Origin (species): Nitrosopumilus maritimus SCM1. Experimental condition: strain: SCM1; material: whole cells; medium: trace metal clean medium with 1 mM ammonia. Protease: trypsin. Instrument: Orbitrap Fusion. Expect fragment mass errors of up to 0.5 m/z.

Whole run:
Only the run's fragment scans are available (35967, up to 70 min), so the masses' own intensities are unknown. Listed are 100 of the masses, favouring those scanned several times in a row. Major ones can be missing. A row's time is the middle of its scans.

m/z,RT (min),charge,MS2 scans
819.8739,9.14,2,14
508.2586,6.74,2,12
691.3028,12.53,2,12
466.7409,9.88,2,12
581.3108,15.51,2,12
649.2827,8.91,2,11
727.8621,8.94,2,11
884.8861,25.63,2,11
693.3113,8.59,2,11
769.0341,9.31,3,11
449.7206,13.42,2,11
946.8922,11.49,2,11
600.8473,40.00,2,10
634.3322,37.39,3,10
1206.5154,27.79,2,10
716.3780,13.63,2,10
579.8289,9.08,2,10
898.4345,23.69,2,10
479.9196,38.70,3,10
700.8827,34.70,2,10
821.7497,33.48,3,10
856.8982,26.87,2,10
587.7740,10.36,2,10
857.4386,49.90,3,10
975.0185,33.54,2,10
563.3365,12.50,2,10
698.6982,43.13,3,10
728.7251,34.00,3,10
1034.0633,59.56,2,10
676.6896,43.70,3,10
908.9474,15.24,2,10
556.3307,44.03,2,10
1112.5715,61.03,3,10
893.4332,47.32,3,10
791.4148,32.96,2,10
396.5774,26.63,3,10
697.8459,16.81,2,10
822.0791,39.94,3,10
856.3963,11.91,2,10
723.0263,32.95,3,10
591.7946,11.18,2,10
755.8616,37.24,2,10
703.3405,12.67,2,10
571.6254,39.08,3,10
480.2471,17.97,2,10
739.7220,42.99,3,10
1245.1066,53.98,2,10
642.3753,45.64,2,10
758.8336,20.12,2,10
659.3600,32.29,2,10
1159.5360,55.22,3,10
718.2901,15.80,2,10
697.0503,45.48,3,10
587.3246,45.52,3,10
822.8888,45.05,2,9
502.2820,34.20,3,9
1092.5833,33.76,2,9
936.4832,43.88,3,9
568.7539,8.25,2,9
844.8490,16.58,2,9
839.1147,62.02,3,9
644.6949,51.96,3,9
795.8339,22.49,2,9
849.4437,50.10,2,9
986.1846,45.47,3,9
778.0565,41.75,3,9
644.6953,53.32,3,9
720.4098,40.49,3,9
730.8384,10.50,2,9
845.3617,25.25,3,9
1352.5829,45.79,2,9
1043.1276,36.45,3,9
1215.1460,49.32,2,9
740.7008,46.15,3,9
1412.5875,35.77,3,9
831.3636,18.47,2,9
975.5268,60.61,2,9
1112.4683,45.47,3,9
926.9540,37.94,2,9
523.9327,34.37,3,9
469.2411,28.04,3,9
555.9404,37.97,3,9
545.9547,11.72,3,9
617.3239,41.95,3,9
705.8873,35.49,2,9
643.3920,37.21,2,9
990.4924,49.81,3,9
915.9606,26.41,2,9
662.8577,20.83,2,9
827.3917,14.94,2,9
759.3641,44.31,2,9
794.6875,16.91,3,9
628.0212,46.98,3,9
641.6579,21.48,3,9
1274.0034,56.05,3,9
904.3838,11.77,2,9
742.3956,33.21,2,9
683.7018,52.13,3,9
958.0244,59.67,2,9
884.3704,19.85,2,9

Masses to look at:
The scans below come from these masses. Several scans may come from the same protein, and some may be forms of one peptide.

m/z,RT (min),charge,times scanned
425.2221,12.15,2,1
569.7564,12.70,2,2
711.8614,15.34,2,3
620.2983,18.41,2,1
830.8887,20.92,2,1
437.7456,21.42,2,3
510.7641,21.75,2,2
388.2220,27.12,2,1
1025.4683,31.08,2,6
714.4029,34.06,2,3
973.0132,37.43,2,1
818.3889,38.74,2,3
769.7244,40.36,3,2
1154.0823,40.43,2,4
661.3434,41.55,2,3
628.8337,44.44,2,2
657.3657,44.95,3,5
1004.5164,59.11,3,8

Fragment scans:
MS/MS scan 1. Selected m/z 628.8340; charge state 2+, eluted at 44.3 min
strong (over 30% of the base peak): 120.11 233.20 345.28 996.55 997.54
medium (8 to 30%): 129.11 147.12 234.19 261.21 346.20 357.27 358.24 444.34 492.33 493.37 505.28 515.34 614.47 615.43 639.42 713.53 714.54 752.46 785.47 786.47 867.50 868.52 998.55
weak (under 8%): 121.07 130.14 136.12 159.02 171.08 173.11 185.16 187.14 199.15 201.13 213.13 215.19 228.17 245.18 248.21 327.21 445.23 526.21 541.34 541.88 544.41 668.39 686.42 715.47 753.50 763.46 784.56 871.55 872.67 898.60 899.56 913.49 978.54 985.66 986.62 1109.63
Proposed peptides: {"FIEDLFFPTK": "99%"}
What each peak is:
mz,ion
129.11,y1-H2O
147.12,y1
233.20,a2
248.21,y2
261.21,b2
327.21,y3-H2O
345.28,y3
492.33,y4
493.37,y4 isotope
505.28,b4
639.42,y5
752.46,y6
753.50,y6 isotope
867.50,y7
978.54,y8-H2O
996.55,y8
997.54,y8 isotope
1109.63,y9

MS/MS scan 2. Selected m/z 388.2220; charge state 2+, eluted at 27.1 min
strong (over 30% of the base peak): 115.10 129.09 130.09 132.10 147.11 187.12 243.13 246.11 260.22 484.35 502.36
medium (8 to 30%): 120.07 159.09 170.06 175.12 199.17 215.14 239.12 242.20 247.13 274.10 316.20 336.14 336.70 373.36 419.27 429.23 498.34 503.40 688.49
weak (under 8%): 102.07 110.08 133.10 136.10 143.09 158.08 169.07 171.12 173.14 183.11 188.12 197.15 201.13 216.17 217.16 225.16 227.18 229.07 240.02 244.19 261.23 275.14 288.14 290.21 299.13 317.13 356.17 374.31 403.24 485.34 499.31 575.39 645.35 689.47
Proposed peptides: {"ESGKQVK": "90%"}
What each peak is:
mz,ion
102.07,a1
129.09,y1-H2O
147.11,y1
199.17,b2-H2O
217.16,b2
229.07,y2-NH3
246.11,y2 or a3
274.10,b3
356.17,y3-H2O
502.36,y4
503.40,y4 isotope

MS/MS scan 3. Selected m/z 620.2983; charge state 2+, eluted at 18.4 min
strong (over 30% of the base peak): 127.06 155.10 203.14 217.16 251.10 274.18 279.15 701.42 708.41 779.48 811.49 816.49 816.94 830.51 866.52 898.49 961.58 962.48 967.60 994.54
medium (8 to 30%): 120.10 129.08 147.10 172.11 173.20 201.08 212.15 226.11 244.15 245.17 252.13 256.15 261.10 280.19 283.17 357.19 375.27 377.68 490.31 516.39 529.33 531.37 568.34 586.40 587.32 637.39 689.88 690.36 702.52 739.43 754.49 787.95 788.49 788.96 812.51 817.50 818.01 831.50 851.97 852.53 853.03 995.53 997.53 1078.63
Proposed peptides: {"FMMENAGAAAVK": "99%"}
What each peak is:
mz,ion
129.08,y1-H2O
147.10,y1
251.10,a2
261.10,b2-H2O
279.15,b2
516.39,y6
587.32,y7
701.42,y8
702.52,y8 isotope
830.51,y9
831.50,y9 isotope
852.53,b8
961.58,y10
962.48,y10 isotope
994.54,b10
995.53,b10 isotope

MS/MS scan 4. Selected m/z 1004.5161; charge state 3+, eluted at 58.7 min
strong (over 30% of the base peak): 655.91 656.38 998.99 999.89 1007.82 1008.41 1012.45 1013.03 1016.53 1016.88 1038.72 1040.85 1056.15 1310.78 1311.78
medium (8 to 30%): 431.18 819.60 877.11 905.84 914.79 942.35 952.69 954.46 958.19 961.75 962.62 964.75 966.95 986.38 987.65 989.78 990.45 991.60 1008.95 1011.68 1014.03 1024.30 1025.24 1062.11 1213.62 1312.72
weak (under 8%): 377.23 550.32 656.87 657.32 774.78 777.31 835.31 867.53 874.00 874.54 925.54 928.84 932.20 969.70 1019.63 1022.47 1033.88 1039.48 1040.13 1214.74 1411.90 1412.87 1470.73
Proposed peptides: {"TAPDDVNVINPAFDMTPPELITGIITEK": "90%"}
What each peak is:
mz,ion
377.23,y3
655.91,y12++
874.54,y8
925.54,b9
969.70,y9-H2O
987.65,y9
1013.03,b19++
1022.47,b10-NH3
1213.62,y11
1214.74,y11 isotope
1310.78,y12
1311.78,y12 isotope
1411.90,y13
1412.87,y13 isotope

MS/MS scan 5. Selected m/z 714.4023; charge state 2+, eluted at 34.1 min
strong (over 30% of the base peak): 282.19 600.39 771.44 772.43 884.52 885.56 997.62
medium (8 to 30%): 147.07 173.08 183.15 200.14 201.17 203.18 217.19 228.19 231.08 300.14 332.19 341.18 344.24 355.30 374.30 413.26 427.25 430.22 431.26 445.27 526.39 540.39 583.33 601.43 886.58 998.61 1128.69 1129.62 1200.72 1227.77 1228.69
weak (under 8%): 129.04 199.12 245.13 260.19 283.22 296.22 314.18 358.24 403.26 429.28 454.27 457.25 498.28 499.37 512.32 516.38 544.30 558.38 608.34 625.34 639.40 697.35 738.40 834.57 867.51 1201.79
Proposed peptides: {"VTVMLLGNPENIK": "99%"}
What each peak is:
mz,ion
129.04,y1-H2O
147.07,y1
173.08,a2
183.15,b2-H2O
201.17,b2
260.19,y2
282.19,b3-H2O
300.14,b3
374.30,y3
403.26,a4
413.26,b4-H2O
431.26,b4
499.37,y9++
516.38,a5
526.39,b5-H2O
544.30,b5
583.33,y5-NH3
600.39,y5
601.43,y5 isotope
639.40,b6-H2O
697.35,y6-NH3
771.44,y7
772.43,y7 isotope
867.51,y8-NH3
884.52,y8
885.56,y8 isotope
997.62,y9
998.61,y9 isotope
1128.69,y10
1129.62,y10 isotope
1227.77,y11
1228.69,y11 isotope

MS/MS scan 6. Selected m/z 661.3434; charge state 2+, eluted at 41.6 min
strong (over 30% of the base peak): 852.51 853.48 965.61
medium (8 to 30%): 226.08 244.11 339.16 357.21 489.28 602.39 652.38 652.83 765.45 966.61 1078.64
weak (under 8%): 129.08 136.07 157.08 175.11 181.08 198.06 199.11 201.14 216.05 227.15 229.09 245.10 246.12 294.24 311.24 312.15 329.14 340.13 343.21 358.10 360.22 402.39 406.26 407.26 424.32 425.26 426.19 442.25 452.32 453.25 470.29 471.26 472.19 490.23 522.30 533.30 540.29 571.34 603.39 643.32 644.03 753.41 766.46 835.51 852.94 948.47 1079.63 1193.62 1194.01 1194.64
Proposed peptides: {"QDLISYLENAR": "99%"}
What each peak is:
mz,ion
136.07,imm(Y)
175.11,y1
216.05,a2
226.08,b2-H2O
244.11,b2
329.14,a3
339.16,b3-H2O
343.21,y3-NH3
357.21,b3
358.10,b3 isotope
360.22,y3
442.25,a4
452.32,b4-H2O
453.25,b4-NH3
470.29,b4
489.28,y4
490.23,y4 isotope
540.29,b5-NH3
602.39,y5
603.39,y5 isotope
652.38,prec-H2O++
765.45,y6
766.46,y6 isotope
835.51,y7-NH3
852.51,y7
948.47,y8-NH3
965.61,y8
966.61,y8 isotope
1078.64,y9
1079.63,y9 isotope
1193.62,y10

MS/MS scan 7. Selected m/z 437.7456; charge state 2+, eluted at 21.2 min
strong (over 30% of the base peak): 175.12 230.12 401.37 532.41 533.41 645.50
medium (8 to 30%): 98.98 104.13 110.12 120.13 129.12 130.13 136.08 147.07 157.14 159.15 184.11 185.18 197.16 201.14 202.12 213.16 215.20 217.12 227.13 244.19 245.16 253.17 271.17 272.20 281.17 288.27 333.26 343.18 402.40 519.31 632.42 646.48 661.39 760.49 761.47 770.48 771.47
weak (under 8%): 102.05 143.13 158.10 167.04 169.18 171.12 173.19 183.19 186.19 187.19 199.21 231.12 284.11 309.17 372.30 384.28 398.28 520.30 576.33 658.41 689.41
Proposed peptides: {"NDIMIIR": "99%"}
What each peak is:
mz,ion
104.13,imm(M)
157.14,y1-H2O
175.12,y1
202.12,a2
213.16,b2-NH3
230.12,b2
288.27,y2
343.18,b3
384.28,y3-NH3
401.37,y3
402.40,y3 isotope
532.41,y4
533.41,y4 isotope
645.50,y5
646.48,y5 isotope
760.49,y6

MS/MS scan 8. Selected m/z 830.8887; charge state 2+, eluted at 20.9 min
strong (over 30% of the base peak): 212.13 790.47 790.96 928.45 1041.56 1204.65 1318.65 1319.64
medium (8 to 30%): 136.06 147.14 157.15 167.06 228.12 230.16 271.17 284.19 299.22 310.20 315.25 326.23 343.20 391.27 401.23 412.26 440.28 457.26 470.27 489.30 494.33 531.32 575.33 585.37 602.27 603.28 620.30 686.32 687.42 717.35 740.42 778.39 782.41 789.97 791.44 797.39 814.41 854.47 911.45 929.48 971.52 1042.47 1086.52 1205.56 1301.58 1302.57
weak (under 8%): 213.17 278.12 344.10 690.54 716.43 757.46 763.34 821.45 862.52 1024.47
Proposed peptides: {"ASAINYINQTDC(+57.02)YK": "99%"}
What each peak is:
mz,ion
136.06,imm(Y)
147.14,y1
212.13,b3-H2O
230.16,b3
310.20,y2
315.25,a4
343.20,b4
440.28,b5-NH3
457.26,b5
470.27,y3
585.37,y4
602.27,b6-H2O
620.30,b6
686.32,y5
687.42,y5 isotope
797.39,y6-NH3
814.41,y6
911.45,y7-NH3
928.45,y7
929.48,y7 isotope
1024.47,y8-NH3
1041.56,y8
1042.47,y8 isotope
1204.65,y9
1205.56,y9 isotope
1301.58,y10-NH3
1302.57,y10-NH3 isotope
1318.65,y10
1319.64,y10 isotope

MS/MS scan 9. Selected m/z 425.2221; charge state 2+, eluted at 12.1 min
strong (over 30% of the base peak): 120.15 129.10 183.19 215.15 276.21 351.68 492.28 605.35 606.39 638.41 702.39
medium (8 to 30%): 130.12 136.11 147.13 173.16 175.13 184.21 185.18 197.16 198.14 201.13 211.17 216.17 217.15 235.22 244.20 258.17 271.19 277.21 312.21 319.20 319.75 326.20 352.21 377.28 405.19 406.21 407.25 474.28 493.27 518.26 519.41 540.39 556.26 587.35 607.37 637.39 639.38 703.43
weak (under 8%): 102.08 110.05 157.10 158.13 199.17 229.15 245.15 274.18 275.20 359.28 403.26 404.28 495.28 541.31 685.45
Proposed peptides: {"FPIDTEK": "99%"}
What each peak is:
mz,ion
129.10,y1-H2O
147.13,y1
217.15,a2
245.15,b2
258.17,y2-H2O
276.21,y2
351.68,y6++
359.28,y3-H2O
377.28,y3
474.28,y4-H2O
492.28,y4
493.27,y4 isotope
556.26,b5-H2O
587.35,y5-H2O
605.35,y5
702.39,y6

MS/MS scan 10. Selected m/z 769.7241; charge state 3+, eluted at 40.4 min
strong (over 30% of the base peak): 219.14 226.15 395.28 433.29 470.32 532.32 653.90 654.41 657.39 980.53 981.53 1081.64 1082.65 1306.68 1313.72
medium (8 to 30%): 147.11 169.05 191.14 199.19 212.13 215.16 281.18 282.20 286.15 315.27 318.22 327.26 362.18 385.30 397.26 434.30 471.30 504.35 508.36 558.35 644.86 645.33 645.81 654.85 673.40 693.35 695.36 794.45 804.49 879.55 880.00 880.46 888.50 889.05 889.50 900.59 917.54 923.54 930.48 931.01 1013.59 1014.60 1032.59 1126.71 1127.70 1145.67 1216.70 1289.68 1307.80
Proposed peptides: {"FAVDVPSGLDPQTGETANIFTK": "99%"}
What each peak is:
mz,ion
147.11,y1
191.14,a2
219.14,b2
318.22,b3
395.28,y3
433.29,b4
434.30,b4 isotope
504.35,a5
508.36,y4
532.32,b5
644.86,y12-H2O++
653.90,y12++
794.45,y7
879.55,y17-H2O++
888.50,y17++
900.59,b18++
923.54,y8
980.53,y9
981.53,y9 isotope
1081.64,y10
1082.65,y10 isotope
1289.68,y12-NH3
1306.68,y12
1307.80,y12 isotope

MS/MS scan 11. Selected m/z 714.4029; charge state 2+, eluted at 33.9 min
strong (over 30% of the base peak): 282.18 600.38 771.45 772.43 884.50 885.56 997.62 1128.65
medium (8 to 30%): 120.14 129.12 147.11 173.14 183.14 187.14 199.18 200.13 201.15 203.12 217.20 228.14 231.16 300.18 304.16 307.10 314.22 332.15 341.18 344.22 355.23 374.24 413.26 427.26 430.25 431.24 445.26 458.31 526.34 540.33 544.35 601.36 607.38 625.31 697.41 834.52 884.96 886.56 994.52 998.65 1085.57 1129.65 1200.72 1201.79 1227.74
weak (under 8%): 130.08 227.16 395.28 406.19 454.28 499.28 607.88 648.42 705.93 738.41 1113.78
The same precursor as scan 5 and at about the same time. The peaks in common include that scan's y3, y5, y7, y8, y9, y9++, y10 and y11.
Proposed peptides: {"VTVMLLGNPENIK": "99%"}
What each peak is:
mz,ion
129.12,y1-H2O
147.11,y1
173.14,a2
183.14,b2-H2O
201.15,b2
282.18,b3-H2O
300.18,b3
374.24,y3
413.26,b4-H2O
431.24,b4
499.28,y9++
526.34,b5-H2O
544.35,b5
600.38,y5
601.36,y5 isotope
697.41,y6-NH3
771.45,y7
772.43,y7 isotope
884.50,y8
997.62,y9
998.65,y9 isotope
1128.65,y10
1129.65,y10 isotope
1227.74,y11

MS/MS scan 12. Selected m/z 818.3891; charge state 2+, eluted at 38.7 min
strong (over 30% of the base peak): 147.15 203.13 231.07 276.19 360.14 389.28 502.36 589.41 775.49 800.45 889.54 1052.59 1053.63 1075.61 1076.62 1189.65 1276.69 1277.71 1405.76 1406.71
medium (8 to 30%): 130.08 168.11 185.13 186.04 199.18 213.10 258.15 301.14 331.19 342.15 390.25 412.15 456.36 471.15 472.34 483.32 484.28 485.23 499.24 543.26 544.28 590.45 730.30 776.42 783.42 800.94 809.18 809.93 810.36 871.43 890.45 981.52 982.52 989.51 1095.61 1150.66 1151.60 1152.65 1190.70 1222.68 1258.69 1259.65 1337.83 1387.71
Proposed peptides: {"TEESNWNWSILEK": "99%"}
What each peak is:
mz,ion
147.15,y1
203.13,a2
213.10,b2-H2O
231.07,b2
258.15,y2-H2O
276.19,y2
342.15,b3-H2O
360.14,b3
389.28,y3
390.25,y3 isotope
502.36,y4
543.26,b5-H2O
589.41,y5
590.45,y5 isotope
730.30,b6-NH3
775.49,y6
776.42,y6 isotope
889.54,y7
890.45,y7 isotope
1075.61,y8
1076.62,y8 isotope
1189.65,y9
1190.70,y9 isotope
1258.69,y10-H2O
1259.65,y10-NH3
1276.69,y10
1277.71,y10 isotope
1387.71,y11-H2O
1405.76,y11
1406.71,y11 isotope

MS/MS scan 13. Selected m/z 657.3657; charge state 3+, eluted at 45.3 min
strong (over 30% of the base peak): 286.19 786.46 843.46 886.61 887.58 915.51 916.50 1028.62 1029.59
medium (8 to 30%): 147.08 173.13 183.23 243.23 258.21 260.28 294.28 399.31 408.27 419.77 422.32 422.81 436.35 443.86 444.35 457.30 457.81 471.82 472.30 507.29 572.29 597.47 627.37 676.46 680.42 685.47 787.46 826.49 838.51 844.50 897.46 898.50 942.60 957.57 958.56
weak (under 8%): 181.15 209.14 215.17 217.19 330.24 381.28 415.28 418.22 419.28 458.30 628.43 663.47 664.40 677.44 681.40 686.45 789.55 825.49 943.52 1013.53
Proposed peptides: {"QHGIPFYVAAPLSTIDLK": "99%"}
What each peak is:
mz,ion
147.08,y1
243.23,y2-NH3
260.28,y2
408.27,a4
418.22,b4-H2O
422.32,b7++
436.35,b4
443.86,y8++
471.82,b8++
507.29,b9++
663.47,b6-NH3
676.46,y6
677.44,y6 isotope
680.42,b6
681.40,b6 isotope
789.55,y7
825.49,b7-H2O
826.49,b7-NH3
843.46,b7
844.50,b7 isotope
886.61,y8
887.58,y8 isotope
942.60,b8
943.52,b8 isotope
957.57,y9
958.56,y9 isotope
1013.53,b9
1028.62,y10
1029.59,y10 isotope

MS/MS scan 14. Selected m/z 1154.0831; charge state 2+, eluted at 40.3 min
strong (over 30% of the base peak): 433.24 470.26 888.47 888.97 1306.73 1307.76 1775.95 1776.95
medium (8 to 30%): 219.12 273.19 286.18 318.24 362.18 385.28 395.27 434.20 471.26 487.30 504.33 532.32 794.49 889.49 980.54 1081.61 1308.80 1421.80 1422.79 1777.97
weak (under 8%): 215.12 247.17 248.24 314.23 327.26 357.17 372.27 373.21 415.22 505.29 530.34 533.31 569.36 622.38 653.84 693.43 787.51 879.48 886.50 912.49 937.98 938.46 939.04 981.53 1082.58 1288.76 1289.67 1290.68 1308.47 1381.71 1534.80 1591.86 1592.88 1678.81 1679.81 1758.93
The same neutral mass as scan 10, at another charge and at about the same time. The peaks in common include that scan's b5, y3, y7, y9, y10, y12, y12++ and y17++.
Proposed peptides: {"FAVDVPSGLDPQTGETANIFTK": "99%"}
What each peak is:
mz,ion
219.12,b2
248.24,y2
318.24,b3
395.27,y3
415.22,b4-H2O
433.24,b4
434.20,b4 isotope
504.33,a5
532.32,b5
533.31,b5 isotope
622.38,y5
653.84,y12++
693.43,y6
787.51,y15-H2O++
794.49,y7
879.48,y17-H2O++
886.50,b9
888.47,y17++
937.98,y18++
980.54,y9
981.53,y9 isotope
1081.61,y10
1082.58,y10 isotope
1288.76,y12-H2O
1306.73,y12
1307.76,y12 isotope
1421.80,y13
1422.79,y13 isotope
1534.80,y14
1591.86,y15
1592.88,y15 isotope
1678.81,y16
1679.81,y16 isotope
1758.93,y17-NH3
1775.95,y17
1776.95,y17 isotope

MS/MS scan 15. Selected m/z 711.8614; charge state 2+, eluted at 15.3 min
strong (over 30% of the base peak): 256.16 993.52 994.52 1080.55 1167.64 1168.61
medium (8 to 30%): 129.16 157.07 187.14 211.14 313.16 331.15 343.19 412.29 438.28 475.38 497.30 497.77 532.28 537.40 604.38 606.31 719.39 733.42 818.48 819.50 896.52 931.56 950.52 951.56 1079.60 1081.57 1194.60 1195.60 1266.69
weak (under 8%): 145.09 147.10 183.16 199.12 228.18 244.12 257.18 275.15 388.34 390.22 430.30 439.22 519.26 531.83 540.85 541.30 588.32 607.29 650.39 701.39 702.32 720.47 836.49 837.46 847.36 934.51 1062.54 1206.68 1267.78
Proposed peptides: {"GVVSSPYEESIQK": "99%"}
What each peak is:
mz,ion
129.16,a2 or y1-H2O
147.10,y1
157.07,b2
228.18,a3
256.16,b3
275.15,y2
343.19,b4
388.34,y3
412.29,b5-H2O
430.30,b5
475.38,y4
497.30,y8++
531.83,y9-H2O++
540.85,y9++
604.38,y5
733.42,y6
896.52,y7
993.52,y8
994.52,y8 isotope
1062.54,y9-H2O
1080.55,y9
1081.57,y9 isotope
1167.64,y10
1168.61,y10 isotope
1266.69,y11
1267.78,y11 isotope

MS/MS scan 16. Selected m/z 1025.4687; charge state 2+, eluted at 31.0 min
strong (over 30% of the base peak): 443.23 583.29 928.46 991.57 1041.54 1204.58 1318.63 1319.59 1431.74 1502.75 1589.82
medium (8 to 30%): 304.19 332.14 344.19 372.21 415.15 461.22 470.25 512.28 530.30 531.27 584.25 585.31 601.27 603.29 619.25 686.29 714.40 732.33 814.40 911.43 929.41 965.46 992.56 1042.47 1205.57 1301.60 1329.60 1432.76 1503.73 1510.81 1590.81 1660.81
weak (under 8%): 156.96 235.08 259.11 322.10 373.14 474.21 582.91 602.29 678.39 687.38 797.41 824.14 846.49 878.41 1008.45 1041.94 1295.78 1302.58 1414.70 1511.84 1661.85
Compared with scan 8, the neutral mass is about 389.16 Da heavier. The peaks in common include that scan's y3, y4, y5, y6, y7, y8, y9 and y10. Moved by the same mass: that scan's b3 to 619.25 (b6 here), b4 to 732.33 (b7 here), b5 to 846.49 (b8 here).
Proposed peptides: {"EPYASAINYINQTDC(+57.02)YK": "99%"}
What each peak is:
mz,ion
372.21,b3-H2O
373.14,b3-H2O isotope
443.23,b4-H2O
461.22,b4
470.25,y3
512.28,y8-H2O++
530.30,b5-H2O
585.31,y4
601.27,b6-H2O
619.25,b6
686.29,y5
687.38,y5 isotope
714.40,b7-H2O
732.33,b7
797.41,y6-NH3
814.40,y6
846.49,b8
911.43,y7-NH3
928.46,y7
929.41,y7 isotope
991.57,b9-H2O
992.56,b9-H2O isotope
1041.54,y8
1204.58,y9
1205.57,y9 isotope
1301.60,y10-NH3
1302.58,y10-NH3 isotope
1318.63,y10
1319.59,y10 isotope
1414.70,y11-NH3
1431.74,y11
1432.76,y11 isotope
1502.75,y12
1503.73,y12 isotope
1589.82,y13
1590.81,y13 isotope
1660.81,y14
1661.85,y14 isotope

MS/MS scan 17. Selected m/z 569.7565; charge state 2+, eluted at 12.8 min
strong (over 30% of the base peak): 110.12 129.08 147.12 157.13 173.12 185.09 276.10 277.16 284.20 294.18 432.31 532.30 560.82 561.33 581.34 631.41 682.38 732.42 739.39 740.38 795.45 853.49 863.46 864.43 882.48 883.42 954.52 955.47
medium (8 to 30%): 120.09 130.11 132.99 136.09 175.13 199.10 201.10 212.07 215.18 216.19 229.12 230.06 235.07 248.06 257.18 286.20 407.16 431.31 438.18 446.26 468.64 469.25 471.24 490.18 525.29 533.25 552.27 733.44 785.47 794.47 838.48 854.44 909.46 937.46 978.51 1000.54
Proposed peptides: {"C(+57.02)DMTVTFHK": "99%"}
What each peak is:
mz,ion
110.12,imm(H)
120.09,imm(F)
129.08,y1-H2O
132.99,a1
147.12,y1
248.06,a2
276.10,b2
284.20,y2
407.16,b3
431.31,y3
432.31,y7++
490.18,b4-H2O
532.30,y4
533.25,y4 isotope
560.82,prec-H2O++
631.41,y5
732.42,y6
733.44,y6 isotope
863.46,y7
978.51,y8

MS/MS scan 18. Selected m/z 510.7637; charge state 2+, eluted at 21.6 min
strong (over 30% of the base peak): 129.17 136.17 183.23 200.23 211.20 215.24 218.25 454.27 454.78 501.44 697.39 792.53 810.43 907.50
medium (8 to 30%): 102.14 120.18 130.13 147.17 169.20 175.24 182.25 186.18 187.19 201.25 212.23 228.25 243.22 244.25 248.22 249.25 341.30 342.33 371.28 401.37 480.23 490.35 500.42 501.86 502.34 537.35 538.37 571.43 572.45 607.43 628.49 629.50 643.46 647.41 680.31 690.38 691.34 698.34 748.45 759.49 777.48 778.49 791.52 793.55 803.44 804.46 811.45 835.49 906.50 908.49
Proposed peptides: {"LPIC(+57.02)GFDAK": "99%"}
What each peak is:
mz,ion
120.18,imm(F)
129.17,y1-H2O
147.17,y1
183.23,a2
200.23,y2-H2O
211.20,b2
218.25,y2
454.27,y8++
480.23,y4
501.86,prec-H2O++
537.35,y5
680.31,y6-NH3
697.39,y6
698.34,y6 isotope
803.44,b7
804.46,b7 isotope
810.43,y7
811.45,y7 isotope
907.50,y8
908.49,y8 isotope

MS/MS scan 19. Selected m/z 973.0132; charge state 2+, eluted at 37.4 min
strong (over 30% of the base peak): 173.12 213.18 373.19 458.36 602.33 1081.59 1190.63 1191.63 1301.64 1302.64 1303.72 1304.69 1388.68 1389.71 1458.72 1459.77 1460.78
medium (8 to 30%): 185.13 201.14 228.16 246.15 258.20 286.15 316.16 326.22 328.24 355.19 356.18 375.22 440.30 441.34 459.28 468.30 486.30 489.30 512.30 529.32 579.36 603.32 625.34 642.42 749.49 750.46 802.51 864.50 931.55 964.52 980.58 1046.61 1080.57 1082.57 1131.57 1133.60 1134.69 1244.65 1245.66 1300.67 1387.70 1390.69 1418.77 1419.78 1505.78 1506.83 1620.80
Proposed peptides: {"VESGEITQADVDASIVLAK": "30%", "VESGIETQADVDASIVLAK": "30%", "anything else": "40%"}
What each peak is (best match):
mz,ion
201.14,a2 or y2-NH3
316.16,b3
355.19,b4-H2O
373.19,b4
458.36,y9++
1244.65,b12
1245.66,b12 isotope

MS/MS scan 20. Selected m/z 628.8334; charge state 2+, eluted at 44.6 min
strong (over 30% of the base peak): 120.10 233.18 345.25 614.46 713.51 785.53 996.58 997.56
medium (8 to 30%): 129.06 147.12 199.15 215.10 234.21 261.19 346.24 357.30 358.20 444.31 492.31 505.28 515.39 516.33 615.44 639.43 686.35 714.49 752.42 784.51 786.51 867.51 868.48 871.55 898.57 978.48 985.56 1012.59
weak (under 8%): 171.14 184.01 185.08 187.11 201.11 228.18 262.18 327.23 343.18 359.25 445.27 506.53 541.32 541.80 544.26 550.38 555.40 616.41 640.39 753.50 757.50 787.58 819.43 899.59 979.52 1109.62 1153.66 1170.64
Same precursor as scan 1 and at about the same time. Shared peaks include scan 1's y1, y3, y4, y5, y6, y7, y8 and y9.
Proposed peptides: {"FIEDLFFPTK": "99%"}
What each peak is:
mz,ion
129.06,y1-H2O
147.12,y1
233.18,a2
261.19,b2
327.23,y3-H2O
345.25,y3
492.31,y4
505.28,b4
555.40,y9++
639.43,y5
640.39,y5 isotope
752.42,y6
753.50,y6 isotope
867.51,y7
868.48,y7 isotope
978.48,y8-H2O
996.58,y8
997.56,y8 isotope
1109.62,y9

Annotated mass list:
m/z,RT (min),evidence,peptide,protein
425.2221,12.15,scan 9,FPIDTEK,Transcription elongation factor NusA (A9A4I3)
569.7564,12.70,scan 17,C(+57.02)DMTVTFHK,nnrE
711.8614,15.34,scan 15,GVVSSPYEESIQK,Putative methylthioribose-1-phosphate isomerase (A9A1U4)
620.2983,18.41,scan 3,FMMENAGAAAVK,nnrE
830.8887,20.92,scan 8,ASAINYINQTDC(+57.02)YK,nnrE
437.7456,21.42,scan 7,NDIMIIR,Transcription elongation factor NusA (A9A4I3)
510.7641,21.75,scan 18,LPIC(+57.02)GFDAK,Transcription elongation factor NusA (A9A4I3)
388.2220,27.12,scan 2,ESGKQVK,Putative methylthioribose-1-phosphate isomerase (A9A1U4)
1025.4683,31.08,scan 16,EPYASAINYINQTDC(+57.02)YK,nnrE
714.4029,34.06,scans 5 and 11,VTVMLLGNPENIK,nnrE
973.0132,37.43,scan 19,VESGEITQADVDASIVLAK (only a guess),"Transcription elongation factor NusA (A9A4I3), if the peptide is right"
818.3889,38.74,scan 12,TEESNWNWSILEK,nnrE
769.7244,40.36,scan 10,FAVDVPSGLDPQTGETANIFTK,nnrE
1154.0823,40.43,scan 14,FAVDVPSGLDPQTGETANIFTK,nnrE
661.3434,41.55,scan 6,QDLISYLENAR,Putative methylthioribose-1-phosphate isomerase (A9A1U4)
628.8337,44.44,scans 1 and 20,FIEDLFFPTK,Transcription elongation factor NusA (A9A4I3)
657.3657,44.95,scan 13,QHGIPFYVAAPLSTIDLK,Putative methylthioribose-1-phosphate isomerase (A9A1U4)
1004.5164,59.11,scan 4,TAPDDVNVINPAFDMTPPELITGIITEK,Putative methylthioribose-1-phosphate isomerase (A9A1U4)

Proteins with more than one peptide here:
- Scans 1, 7, 9, 18 and 20: 4 peptides of Transcription elongation factor NusA (Nmar_1065, A9A4I3). These scans cover residues 3-11, 71-77, 106-115 and 143-149 of its 172 residues. Scan 19 may belong here too.
- Scans 2, 4, 6, 13 and 15: 5 peptides of Putative methylthioribose-1-phosphate isomerase (Nmar_0169, A9A1U4). These scans cover residues 72-82, 177-183, 258-275 and 299-339 of its 345 residues.
- Scans 3, 5, 8, 10, 11, 12, 14, 16 and 17: 7 peptides of NAD(P)H-hydrate epimerase (nnrE, A9A432). These scans cover residues 24-35, 76-101 and 137-184 of its 215 residues.